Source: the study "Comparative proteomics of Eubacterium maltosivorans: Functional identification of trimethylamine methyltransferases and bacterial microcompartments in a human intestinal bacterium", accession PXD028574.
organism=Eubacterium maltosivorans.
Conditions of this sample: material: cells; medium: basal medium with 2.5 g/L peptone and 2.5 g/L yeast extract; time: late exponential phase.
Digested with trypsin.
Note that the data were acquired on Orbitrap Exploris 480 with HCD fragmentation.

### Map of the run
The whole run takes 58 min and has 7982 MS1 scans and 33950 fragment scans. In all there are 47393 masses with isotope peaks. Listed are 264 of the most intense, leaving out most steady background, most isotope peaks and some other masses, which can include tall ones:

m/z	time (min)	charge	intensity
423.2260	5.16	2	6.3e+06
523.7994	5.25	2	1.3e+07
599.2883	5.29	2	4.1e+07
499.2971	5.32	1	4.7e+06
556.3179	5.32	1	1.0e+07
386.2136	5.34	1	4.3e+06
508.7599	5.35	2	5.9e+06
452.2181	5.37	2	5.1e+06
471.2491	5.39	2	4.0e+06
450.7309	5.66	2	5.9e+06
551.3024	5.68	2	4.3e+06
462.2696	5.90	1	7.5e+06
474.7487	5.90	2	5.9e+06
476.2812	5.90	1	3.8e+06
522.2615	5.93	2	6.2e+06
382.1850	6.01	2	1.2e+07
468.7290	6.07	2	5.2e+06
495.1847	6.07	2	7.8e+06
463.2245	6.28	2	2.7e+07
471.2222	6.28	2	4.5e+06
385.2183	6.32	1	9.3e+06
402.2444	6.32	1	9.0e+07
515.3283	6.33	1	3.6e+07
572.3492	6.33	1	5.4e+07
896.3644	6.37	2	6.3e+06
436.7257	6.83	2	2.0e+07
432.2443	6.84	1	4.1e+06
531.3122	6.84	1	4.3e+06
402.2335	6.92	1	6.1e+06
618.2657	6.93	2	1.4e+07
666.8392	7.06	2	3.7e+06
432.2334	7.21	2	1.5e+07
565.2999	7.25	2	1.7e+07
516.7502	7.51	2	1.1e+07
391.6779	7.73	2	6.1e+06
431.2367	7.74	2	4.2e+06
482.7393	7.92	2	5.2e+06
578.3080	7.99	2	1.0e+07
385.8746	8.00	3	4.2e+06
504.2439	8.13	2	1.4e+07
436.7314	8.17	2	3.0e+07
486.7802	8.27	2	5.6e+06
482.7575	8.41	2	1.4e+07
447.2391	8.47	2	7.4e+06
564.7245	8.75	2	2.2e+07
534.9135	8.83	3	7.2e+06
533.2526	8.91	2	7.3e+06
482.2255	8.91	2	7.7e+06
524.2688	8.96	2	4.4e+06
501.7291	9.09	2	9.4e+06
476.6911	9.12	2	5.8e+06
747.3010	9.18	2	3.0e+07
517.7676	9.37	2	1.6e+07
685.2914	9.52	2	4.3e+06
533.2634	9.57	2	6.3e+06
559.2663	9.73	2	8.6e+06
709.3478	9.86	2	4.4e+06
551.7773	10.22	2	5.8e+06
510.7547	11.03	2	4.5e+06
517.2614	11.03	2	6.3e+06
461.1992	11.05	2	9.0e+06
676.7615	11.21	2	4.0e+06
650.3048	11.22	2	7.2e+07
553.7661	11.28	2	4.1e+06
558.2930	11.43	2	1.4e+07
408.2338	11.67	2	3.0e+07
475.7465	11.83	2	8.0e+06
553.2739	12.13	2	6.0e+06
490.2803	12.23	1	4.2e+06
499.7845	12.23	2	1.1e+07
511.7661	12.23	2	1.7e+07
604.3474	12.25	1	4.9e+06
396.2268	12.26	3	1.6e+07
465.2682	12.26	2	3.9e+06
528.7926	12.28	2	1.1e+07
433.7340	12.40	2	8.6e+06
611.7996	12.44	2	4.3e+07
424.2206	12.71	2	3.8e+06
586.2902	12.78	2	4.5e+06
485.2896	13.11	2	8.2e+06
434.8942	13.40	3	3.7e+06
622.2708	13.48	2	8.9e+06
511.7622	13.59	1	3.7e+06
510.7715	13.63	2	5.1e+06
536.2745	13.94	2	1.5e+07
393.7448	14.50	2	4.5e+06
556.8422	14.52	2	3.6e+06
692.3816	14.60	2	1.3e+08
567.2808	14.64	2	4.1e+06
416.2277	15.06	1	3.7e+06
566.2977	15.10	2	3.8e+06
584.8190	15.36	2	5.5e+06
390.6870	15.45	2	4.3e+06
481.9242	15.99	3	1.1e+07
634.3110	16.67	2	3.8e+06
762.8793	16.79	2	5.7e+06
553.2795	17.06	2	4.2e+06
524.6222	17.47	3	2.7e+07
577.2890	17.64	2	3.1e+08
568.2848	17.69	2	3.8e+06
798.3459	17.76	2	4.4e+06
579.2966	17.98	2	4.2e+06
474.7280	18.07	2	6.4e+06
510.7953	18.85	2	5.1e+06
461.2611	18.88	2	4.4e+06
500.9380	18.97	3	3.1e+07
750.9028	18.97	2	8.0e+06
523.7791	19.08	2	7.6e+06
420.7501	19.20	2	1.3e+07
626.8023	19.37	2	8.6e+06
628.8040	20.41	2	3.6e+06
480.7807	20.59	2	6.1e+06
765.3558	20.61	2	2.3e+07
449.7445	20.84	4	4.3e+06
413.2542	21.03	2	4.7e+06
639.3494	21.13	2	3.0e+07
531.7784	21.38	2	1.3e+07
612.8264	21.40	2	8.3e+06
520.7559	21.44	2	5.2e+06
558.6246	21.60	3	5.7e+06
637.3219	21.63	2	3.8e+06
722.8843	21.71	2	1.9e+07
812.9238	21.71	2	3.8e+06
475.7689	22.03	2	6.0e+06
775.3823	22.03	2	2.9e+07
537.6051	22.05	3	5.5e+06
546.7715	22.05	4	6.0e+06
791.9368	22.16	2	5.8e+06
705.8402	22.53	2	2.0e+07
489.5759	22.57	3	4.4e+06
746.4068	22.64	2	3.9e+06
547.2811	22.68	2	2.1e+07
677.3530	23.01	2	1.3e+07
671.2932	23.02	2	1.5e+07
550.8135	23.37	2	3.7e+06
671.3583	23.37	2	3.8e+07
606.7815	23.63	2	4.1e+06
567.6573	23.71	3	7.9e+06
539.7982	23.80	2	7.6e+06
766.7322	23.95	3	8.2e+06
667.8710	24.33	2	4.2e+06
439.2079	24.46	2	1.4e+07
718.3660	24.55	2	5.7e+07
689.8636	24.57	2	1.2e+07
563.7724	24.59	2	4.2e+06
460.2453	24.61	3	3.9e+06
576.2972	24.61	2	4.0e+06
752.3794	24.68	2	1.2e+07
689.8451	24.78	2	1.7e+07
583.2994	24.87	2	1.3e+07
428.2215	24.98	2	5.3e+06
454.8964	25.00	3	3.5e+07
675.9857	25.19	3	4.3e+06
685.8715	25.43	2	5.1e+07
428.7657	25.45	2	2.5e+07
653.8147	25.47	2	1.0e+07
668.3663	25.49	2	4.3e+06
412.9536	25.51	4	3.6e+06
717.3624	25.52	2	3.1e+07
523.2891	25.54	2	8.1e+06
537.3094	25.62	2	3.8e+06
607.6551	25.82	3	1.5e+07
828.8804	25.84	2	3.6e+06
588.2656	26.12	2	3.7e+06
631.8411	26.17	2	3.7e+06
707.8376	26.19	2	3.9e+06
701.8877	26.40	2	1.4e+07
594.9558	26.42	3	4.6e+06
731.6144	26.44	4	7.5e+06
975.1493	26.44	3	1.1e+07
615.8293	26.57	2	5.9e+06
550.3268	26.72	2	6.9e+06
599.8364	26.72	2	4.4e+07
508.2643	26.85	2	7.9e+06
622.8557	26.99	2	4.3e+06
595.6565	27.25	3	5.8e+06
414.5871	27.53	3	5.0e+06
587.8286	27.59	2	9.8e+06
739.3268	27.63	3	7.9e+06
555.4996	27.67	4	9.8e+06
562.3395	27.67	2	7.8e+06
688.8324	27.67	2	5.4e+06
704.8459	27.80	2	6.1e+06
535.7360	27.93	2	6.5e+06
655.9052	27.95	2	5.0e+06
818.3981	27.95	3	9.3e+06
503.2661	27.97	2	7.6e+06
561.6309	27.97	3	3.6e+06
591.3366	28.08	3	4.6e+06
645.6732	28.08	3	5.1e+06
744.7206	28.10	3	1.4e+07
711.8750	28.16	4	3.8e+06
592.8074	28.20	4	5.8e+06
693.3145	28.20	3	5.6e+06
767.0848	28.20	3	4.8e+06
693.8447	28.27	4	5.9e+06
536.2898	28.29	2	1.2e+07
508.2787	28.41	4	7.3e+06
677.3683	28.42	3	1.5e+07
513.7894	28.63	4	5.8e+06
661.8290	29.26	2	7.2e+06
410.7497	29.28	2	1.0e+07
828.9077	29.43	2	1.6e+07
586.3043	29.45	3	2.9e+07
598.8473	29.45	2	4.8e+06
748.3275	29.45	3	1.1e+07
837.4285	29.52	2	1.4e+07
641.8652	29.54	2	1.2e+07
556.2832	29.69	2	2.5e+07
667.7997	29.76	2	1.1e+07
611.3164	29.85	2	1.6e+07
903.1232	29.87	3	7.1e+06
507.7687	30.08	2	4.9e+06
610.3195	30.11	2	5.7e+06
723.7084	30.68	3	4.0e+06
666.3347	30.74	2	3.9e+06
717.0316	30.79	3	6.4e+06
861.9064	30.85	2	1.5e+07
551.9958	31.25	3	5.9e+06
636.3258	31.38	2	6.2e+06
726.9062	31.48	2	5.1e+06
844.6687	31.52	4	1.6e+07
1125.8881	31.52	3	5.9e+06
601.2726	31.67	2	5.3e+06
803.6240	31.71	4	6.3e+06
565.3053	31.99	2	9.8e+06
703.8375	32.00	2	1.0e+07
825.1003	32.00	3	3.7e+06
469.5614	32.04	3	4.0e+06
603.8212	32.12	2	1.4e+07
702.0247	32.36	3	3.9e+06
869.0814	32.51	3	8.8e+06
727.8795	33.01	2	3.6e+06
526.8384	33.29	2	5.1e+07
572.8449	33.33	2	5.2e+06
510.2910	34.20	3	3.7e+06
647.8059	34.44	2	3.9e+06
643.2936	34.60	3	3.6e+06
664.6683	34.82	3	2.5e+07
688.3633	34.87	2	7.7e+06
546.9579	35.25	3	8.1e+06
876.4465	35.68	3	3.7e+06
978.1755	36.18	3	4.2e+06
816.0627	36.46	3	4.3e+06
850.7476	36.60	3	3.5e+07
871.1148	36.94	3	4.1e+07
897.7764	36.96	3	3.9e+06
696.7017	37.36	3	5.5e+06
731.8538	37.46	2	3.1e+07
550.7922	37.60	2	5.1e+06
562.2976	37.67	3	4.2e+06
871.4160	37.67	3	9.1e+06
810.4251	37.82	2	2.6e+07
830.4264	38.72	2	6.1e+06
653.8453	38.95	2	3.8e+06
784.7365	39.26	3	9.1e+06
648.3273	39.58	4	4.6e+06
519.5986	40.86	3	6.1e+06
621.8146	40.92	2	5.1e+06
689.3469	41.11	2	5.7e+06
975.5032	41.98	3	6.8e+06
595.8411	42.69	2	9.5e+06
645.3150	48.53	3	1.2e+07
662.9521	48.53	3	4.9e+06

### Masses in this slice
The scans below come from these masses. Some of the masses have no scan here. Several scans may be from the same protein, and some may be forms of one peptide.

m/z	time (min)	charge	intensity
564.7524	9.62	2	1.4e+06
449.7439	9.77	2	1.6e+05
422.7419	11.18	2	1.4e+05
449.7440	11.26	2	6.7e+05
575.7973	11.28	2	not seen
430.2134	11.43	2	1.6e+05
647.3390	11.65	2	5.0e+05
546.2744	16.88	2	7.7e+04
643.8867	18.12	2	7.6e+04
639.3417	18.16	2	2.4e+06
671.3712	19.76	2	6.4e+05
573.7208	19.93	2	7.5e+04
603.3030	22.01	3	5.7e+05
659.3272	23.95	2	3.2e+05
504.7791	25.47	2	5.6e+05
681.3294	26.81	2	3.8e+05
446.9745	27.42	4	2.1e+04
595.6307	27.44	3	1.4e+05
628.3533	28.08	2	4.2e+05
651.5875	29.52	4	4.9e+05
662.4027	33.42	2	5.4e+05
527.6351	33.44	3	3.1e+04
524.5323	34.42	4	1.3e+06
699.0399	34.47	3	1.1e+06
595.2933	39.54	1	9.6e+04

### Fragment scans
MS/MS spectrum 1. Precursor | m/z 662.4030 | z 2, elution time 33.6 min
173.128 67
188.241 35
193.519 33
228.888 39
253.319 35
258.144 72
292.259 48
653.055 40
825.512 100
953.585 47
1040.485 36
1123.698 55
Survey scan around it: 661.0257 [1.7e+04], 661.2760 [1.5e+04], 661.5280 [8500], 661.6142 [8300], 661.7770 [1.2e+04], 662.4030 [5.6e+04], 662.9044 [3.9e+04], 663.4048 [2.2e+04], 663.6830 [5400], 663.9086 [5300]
Fragment annotation: 173.128 = a2; 258.144 = b3; 825.512 = y7; 953.585 = y8; 1123.698 = y10
Hits:
* SIGIQPDIIVLR (0.90)

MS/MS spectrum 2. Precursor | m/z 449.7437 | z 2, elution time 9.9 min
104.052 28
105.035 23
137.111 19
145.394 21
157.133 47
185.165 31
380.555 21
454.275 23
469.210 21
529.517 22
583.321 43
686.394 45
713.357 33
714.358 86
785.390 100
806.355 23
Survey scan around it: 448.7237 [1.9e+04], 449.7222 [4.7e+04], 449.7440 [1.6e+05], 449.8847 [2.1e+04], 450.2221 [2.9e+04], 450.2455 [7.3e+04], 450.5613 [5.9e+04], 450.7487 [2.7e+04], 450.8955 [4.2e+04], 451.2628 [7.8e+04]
Fragment annotation: 104.052 = imm(M); 157.133 = a2; 454.275 = y4; 583.321 = y5; 714.358 = y6; 785.390 = y7
Hits:
* LAMEHGLK (0.99)

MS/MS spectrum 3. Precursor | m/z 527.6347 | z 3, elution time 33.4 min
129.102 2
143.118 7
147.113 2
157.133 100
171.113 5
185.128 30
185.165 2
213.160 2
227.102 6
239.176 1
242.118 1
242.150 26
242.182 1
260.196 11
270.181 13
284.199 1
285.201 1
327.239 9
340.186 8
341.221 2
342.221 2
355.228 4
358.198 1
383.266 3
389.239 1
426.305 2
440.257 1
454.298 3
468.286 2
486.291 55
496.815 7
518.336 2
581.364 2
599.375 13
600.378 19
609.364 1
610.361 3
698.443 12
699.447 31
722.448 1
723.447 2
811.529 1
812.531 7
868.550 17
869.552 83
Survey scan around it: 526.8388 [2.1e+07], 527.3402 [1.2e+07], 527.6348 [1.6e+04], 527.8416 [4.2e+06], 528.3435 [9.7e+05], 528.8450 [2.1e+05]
Fragment annotation: 129.102 = y1-18; 147.113 = y1; 242.150 = b2; 341.221 = y6-18(2+); 600.378 = y5; 699.447 = y6; 812.531 = y7
Hits:
* LQDPLSDLVKIDPK (0.70)
* anything else (0.30)

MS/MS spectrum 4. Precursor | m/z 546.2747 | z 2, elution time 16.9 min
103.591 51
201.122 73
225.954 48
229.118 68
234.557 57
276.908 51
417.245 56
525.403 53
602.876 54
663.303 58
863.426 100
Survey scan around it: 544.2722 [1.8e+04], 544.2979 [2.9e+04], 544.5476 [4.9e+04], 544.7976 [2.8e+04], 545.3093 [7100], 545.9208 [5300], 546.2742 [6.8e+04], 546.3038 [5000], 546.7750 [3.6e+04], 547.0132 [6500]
Fragment annotation: 201.122 = a2; 229.118 = b2; 417.245 = y5; 663.303 = y7; 863.426 = y9
Hits:
* VESIMDGVGGK (0.75)
* anything else (0.25)

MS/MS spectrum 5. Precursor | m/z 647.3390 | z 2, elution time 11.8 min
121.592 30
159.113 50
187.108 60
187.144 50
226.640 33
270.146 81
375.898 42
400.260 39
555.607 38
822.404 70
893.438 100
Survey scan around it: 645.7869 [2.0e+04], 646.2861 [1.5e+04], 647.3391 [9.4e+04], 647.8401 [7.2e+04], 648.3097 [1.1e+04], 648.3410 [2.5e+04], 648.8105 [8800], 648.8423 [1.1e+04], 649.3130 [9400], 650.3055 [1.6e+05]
Fragment annotation: 159.113 = a2; 187.108 = b2; 270.146 = b3-18; 400.260 = y4; 822.404 = y8; 893.438 = y9
Hits:
* SVTIASTM[Oxidation]SPGVK (0.90)

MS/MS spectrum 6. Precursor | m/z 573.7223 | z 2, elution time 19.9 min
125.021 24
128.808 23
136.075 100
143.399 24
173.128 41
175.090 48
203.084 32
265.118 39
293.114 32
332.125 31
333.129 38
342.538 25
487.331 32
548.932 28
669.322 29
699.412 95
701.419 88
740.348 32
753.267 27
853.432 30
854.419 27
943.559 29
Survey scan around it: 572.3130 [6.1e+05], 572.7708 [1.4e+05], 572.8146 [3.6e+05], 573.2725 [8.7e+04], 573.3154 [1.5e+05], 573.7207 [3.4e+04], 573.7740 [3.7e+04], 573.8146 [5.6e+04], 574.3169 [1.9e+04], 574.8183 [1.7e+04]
Fragment annotation: none
Hits: no peptide assigned

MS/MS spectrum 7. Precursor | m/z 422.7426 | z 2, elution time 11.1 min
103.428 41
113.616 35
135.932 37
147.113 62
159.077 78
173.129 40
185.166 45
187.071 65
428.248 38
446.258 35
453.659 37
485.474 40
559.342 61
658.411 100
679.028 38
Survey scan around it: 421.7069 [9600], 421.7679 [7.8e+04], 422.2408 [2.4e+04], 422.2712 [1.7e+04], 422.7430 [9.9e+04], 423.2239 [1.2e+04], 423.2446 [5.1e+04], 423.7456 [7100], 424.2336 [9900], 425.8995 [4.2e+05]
Fragment annotation: 147.113 = y1; 159.077 = a2; 187.071 = b2; 428.248 = y4-18; 446.258 = y4; 559.342 = y5; 658.411 = y6
Hits:
* GEVLEVAK (0.90)

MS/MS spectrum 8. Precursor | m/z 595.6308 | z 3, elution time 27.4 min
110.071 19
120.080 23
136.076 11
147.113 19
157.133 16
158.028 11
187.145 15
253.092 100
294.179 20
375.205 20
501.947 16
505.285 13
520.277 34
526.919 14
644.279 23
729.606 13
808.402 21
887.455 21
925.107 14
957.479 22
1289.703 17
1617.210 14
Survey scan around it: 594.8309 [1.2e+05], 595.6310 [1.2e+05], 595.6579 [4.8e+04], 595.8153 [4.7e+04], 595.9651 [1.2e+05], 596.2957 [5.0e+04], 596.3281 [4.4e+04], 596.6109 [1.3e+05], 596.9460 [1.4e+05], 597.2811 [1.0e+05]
Fragment annotation: 110.071 = imm(H); 120.080 = imm(F); 147.113 = y1; 253.092 = b2; 294.179 = y2; 520.277 = y4; 644.279 = b5; 957.479 = y8
Hits:
* DHPFFIATQAHPEFK (0.90)

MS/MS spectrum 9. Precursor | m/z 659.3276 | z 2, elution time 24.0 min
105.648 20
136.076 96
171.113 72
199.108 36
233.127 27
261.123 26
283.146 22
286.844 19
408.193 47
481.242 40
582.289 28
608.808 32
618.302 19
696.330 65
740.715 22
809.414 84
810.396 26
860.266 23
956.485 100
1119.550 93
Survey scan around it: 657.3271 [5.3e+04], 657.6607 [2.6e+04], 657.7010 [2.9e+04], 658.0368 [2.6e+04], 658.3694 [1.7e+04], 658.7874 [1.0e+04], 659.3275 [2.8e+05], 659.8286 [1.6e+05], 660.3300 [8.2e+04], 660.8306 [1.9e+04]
Fragment annotation: 136.076 = imm(Y); 171.113 = a2; 199.108 = b2; 233.127 = int. PY-28; 261.123 = int. PY; 408.193 = int. PYF; 481.242 = y4; 582.289 = y5; 608.808 = y10(2+); 696.330 = y6; 809.414 = y7; 956.485 = y8; 1119.550 = y9
Hits:
* TPYFINTGNYK (0.99)

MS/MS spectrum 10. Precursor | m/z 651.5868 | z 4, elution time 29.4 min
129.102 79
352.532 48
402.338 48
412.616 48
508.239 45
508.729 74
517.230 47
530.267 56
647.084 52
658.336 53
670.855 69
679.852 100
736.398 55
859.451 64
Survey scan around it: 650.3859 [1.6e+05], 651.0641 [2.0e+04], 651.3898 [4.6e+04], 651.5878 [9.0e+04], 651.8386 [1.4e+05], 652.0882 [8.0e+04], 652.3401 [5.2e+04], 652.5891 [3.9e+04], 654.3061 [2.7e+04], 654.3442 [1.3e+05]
Fragment annotation: 129.102 = y1-18; 508.239 = b8-18(2+); 508.729 = b8-17(2+); 517.230 = b8(2+); 530.267 = b4-17; 647.084 = p-18(4+); 658.336 = b5-17; 670.855 = y12-18(2+); 679.852 = y12(2+); 736.398 = y13(2+); 859.451 = y8
Hits:
* QYRVQQDDVIEIEKLNLEDGAK (0.60)
* anything else (0.40)

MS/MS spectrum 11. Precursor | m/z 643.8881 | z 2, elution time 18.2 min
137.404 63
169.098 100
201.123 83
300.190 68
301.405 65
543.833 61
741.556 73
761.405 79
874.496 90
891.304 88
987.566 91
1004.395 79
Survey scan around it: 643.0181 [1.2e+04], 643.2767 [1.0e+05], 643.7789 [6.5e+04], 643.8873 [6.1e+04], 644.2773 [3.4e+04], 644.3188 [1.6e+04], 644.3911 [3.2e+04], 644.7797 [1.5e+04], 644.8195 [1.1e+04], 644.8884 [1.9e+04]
Fragment annotation: 201.123 = b2; 300.190 = b3; 543.833 = y10(2+); 761.405 = y7; 874.496 = y8; 987.566 = y9
Hits:
* SIVIISDKNVAK (0.90)

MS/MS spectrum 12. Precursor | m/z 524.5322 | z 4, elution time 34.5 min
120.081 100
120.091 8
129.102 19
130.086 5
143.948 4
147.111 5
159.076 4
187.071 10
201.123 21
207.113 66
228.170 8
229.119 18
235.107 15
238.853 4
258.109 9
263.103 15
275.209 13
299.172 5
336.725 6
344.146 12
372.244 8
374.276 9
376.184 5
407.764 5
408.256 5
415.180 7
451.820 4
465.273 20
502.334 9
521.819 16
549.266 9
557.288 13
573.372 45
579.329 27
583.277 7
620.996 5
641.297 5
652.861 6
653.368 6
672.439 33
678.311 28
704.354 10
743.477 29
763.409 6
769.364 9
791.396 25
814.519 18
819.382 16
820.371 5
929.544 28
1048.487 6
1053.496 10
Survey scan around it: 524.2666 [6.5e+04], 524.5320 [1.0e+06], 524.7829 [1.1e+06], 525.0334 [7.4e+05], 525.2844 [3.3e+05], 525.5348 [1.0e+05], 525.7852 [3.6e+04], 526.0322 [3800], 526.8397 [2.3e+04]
Fragment annotation: 120.081 = imm(F); 129.102 = y1-18; 130.086 = y1-17; 147.111 = y1; 159.076 = int. DA-28; 187.071 = int. DA; 201.123 = int. DL-28; 207.113 = a2; 228.170 = int. VK; 229.119 = int. DL; 235.107 = b2; 258.109 = int. DAA; 263.103 = int. FD; 275.209 = y2; 299.172 = int. VAQ; 336.725 = y6(2+); 344.146 = int. DLD; 372.244 = y7(2+); 374.276 = y3; 376.184 = int. LFD; 407.764 = y8(2+); 415.180 = int. DLDA; 465.273 = y9(2+); 502.334 = y4; 521.819 = y10(2+); 549.266 = b5; 573.372 = y5; 579.329 = y11(2+); 620.996 = y17(3+); 641.297 = b11(2+); 652.861 = y12(2+); 653.368 = y12(2+)+i; 672.439 = y6; 678.311 = b6; 743.477 = y7; 791.396 = b7; 814.519 = y8; 929.544 = y9; 1053.496 = b9
Hits:
* SFDKAELFDLDAAVAQVKK (0.99)

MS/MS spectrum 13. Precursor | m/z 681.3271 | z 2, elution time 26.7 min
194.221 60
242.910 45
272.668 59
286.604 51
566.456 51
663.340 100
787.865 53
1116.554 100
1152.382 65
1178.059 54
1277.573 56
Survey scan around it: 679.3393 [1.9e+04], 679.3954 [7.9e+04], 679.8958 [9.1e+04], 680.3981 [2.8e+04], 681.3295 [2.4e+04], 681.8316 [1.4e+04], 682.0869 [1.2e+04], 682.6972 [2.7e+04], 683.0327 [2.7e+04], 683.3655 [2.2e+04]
Fragment annotation: 663.340 = y5; 1116.554 = y9
Hits:
* NMPDQLPDIYR (0.60)
* anything else (0.40)

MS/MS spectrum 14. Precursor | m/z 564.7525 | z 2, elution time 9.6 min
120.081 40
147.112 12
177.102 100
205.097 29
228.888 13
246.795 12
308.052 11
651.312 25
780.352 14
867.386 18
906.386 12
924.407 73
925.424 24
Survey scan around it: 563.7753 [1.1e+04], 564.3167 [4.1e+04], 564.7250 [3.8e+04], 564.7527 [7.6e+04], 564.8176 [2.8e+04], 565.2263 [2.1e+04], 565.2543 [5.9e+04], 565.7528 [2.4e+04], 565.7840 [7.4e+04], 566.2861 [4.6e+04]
Fragment annotation: 120.081 = imm(F); 147.112 = y1; 177.102 = a2; 205.097 = b2; 651.312 = y6; 780.352 = y7; 867.386 = y8; 924.407 = y9
Hits:
* GFGSENTSAMK (0.99)

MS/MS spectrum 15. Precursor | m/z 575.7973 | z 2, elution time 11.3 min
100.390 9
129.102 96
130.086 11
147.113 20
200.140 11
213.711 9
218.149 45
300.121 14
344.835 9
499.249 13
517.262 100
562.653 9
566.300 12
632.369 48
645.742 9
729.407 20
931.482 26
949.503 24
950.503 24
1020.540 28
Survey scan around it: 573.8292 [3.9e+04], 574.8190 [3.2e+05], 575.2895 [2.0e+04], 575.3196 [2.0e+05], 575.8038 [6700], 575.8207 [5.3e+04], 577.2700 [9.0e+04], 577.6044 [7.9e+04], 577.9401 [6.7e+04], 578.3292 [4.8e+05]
Fragment annotation: none
Hits: no reliable match

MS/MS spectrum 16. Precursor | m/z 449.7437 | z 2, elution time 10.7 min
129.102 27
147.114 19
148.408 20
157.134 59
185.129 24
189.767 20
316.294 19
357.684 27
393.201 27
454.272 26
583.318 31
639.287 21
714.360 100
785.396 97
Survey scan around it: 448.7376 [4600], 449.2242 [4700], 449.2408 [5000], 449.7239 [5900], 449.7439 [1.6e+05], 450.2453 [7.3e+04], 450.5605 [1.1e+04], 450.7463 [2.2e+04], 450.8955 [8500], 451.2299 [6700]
Same precursor as scan 2. Recurring here: that scan's y4, y5, y6 and y7.
Fragment annotation: 129.102 = y1-18; 147.114 = y1; 157.134 = a2; 185.129 = b2; 357.684 = y6(2+); 393.201 = y7(2+); 454.272 = y4; 583.318 = y5; 639.287 = b6; 714.360 = y6; 785.396 = y7
Hits:
* LAMEHGLK (0.99)

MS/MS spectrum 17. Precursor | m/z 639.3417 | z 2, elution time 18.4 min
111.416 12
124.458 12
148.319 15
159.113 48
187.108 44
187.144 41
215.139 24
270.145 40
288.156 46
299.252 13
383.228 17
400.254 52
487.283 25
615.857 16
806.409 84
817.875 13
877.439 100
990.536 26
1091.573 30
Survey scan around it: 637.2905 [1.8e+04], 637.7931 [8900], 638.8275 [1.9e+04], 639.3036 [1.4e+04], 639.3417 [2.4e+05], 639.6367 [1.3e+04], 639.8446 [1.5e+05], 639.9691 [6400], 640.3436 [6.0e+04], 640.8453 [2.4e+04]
Against scan 5, the neutral mass is about 15.99 Da lighter. Recurring here: that scan's b2 and y4. Moved by the same mass: that scan's y8 to 806.409, y9 to 877.439.
Fragment annotation: 159.113 = a2; 187.108 = b2; 187.144 = int. TI-28; 215.139 = int. TI; 270.145 = b3-18; 288.156 = b3; 383.228 = b4-18; 400.254 = y4; 487.283 = y5; 806.409 = y8; 877.439 = y9; 990.536 = y10; 1091.573 = y11
Hits:
* SVTIASTMSPGVK (0.99)

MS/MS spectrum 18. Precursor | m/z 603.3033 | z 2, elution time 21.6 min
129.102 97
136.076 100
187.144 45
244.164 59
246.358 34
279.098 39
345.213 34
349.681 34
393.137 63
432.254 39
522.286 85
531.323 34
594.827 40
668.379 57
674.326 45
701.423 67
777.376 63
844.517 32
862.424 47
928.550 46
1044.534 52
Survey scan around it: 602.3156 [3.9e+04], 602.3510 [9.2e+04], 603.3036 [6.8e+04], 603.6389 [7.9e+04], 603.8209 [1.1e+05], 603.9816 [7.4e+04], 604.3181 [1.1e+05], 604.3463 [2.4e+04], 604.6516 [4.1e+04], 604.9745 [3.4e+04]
Fragment annotation: none
Hits: not identified

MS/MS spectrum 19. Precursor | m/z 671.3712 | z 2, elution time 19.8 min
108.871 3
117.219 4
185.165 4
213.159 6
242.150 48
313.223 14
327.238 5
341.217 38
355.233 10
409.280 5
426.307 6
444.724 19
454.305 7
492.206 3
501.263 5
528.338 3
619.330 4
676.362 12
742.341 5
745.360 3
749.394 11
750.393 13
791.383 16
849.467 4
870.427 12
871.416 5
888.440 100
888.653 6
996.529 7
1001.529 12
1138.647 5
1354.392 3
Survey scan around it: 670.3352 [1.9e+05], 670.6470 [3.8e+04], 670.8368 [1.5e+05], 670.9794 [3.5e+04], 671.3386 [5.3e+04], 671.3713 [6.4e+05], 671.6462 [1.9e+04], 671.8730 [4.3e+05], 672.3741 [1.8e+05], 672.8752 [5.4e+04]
Fragment annotation: 185.165 = int. IV-28; 213.159 = int. IV; 242.150 = b3; 313.223 = a4; 341.217 = b4; 426.307 = a5; 444.724 = y9(2+); 454.305 = b5; 501.263 = y10(2+); 619.330 = y6; 676.362 = y7; 791.383 = y8; 870.427 = y9-18; 871.416 = y9-17; 888.440 = y9; 1001.529 = y10
Hits:
* GAIVLPN[Deamidated]GTGNTVK (0.90)

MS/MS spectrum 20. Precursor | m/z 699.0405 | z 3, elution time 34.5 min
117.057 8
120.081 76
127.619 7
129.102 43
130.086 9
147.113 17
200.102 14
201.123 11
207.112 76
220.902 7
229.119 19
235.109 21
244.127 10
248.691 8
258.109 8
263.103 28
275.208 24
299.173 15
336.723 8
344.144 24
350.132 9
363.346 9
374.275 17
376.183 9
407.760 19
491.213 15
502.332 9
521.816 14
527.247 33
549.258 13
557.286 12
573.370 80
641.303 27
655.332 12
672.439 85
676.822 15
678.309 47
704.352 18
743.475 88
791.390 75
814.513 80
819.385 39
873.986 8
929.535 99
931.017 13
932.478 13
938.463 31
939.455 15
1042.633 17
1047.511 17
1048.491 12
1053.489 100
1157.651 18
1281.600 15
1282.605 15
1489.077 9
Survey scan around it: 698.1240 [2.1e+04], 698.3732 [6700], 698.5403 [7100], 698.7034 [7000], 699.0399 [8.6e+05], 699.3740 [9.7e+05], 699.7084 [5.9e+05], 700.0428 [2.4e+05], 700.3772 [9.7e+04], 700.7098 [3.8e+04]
Same neutral mass as scan 12, at another charge and at about the same time. The peaks in common include that scan's y5, y6, y6(2+), y7, y8, y8(2+), y9 and y10(2+).
Fragment annotation: 120.081 = imm(F); 129.102 = y1-18; 130.086 = y1-17; 147.113 = y1; 200.102 = int. AQ; 201.123 = int. DL-28; 207.112 = a2; 229.119 = int. DL; 235.109 = b2; 244.127 = int. DK; 258.109 = int. DAA; 263.103 = int. FD; 275.208 = y2; 299.173 = int. VAQ; 336.723 = y6(2+); 344.144 = int. DLD; 350.132 = b3; 374.275 = y3; 376.183 = int. LFD; 407.760 = y8(2+); 491.213 = int. FDLD; 502.332 = y4; 521.816 = y10(2+); 527.247 = b9(2+); 573.370 = y5; 641.303 = b11(2+); 672.439 = y6; 676.822 = b12(2+); 678.309 = b6; 743.475 = y7; 791.390 = b7; 814.513 = y8; 929.535 = y9; 938.463 = b8; 1042.633 = y10; 1053.489 = b9; 1157.651 = y11; 1281.600 = b11; 1282.605 = b11+i
Hits:
* SFDKAELFDLDAAVAQVKK (0.99)

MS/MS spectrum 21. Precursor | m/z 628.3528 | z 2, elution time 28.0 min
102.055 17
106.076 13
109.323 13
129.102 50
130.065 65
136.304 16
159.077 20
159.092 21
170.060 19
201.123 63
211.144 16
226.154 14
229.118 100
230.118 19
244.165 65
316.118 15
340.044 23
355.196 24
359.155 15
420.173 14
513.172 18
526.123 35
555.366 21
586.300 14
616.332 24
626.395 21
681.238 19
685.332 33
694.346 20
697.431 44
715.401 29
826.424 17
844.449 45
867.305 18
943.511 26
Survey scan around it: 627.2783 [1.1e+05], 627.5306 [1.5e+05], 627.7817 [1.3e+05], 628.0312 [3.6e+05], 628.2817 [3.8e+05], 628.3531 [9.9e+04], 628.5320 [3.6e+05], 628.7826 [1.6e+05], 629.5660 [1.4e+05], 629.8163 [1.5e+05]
Fragment annotation: 102.055 = imm(E); 159.077 = b2; 230.118 = b3; 359.155 = b4; 555.366 = y5; 626.395 = y6; 697.431 = y7
Hits:
* SAAESLAAPLLGR (0.90)

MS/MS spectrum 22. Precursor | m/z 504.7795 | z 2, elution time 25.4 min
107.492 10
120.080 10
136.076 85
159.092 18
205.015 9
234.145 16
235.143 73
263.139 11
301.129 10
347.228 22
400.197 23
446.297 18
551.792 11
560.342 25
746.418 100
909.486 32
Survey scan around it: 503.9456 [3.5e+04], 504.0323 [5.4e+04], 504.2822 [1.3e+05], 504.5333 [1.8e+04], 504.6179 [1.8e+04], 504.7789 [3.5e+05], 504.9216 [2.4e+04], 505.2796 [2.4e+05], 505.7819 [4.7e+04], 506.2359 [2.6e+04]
Fragment annotation: 136.076 = imm(Y); 159.092 = imm(W); 234.145 = y2; 235.143 = a2; 263.139 = b2; 301.129 = int. WN; 347.228 = y3; 400.197 = int. WNV; 446.297 = y4; 560.342 = y5; 746.418 = y6; 909.486 = y7
Hits:
* VYWNVISK (0.99)

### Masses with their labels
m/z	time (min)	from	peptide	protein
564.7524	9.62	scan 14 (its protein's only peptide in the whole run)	GFGSENTSAMK	Fumarate hydratase (A0A4P9C461) (rests on one peptide)
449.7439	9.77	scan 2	LAMEHGLK	rpsK
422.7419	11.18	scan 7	GEVLEVAK	rplU
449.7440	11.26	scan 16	LAMEHGLK	rpsK
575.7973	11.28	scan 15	unknown	-
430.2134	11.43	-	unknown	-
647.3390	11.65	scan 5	SVTIASTM[Oxidation]SPGVK	rplA
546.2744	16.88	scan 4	VESIMDGVGGK (uncertain)	UDP-glucose 6-dehydrogenase (A0A4V1GM26), if the peptide is right
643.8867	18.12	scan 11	SIVIISDKNVAK	aroB
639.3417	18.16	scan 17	SVTIASTMSPGVK	rplA
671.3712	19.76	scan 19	GAIVLPN[Deamidated]GTGNTVK	rplA
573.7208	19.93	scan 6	unknown	-
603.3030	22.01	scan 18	unknown	-
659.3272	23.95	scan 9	TPYFINTGNYK	pyrE
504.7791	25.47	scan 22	VYWNVISK	pyrG
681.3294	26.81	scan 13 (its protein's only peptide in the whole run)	NMPDQLPDIYR (uncertain)	DUF2088 domain-containing protein (A0A4P9C4G8), if the peptide is right (rests on one peptide)
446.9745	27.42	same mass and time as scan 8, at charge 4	DHPFFIATQAHPEFK	pyrG
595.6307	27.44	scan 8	DHPFFIATQAHPEFK	pyrG
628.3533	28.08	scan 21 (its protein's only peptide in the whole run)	SAAESLAAPLLGR	proA (rests on one peptide)
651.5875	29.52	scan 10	QYRVQQDDVIEIEKLNLEDGAK (uncertain)	rplU, if the peptide is right
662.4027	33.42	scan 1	SIGIQPDIIVLR	pyrG
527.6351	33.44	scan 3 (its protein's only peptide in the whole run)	LQDPLSDLVKIDPK (uncertain)	RNA-binding transcriptional accessory protein (A0A4P9CAJ4), if the peptide is right (rests on one peptide)
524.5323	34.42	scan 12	SFDKAELFDLDAAVAQVKK	rplA
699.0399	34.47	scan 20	SFDKAELFDLDAAVAQVKK	rplA
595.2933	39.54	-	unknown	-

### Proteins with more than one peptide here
- Scans 1, 8 and 22: 3 peptides of CTP synthase (pyrG, A0A4P9CAG8). These scans cover residues 95-102, 203-214 and 500-514 of its 540 residues.
- Scans 5, 12, 17, 19 and 20: 3 peptides of Large ribosomal subunit protein uL1 (rplA, A0A4P9CC81). These scans cover residues 13-31, 60-73 and 211-223 of its 229 residues.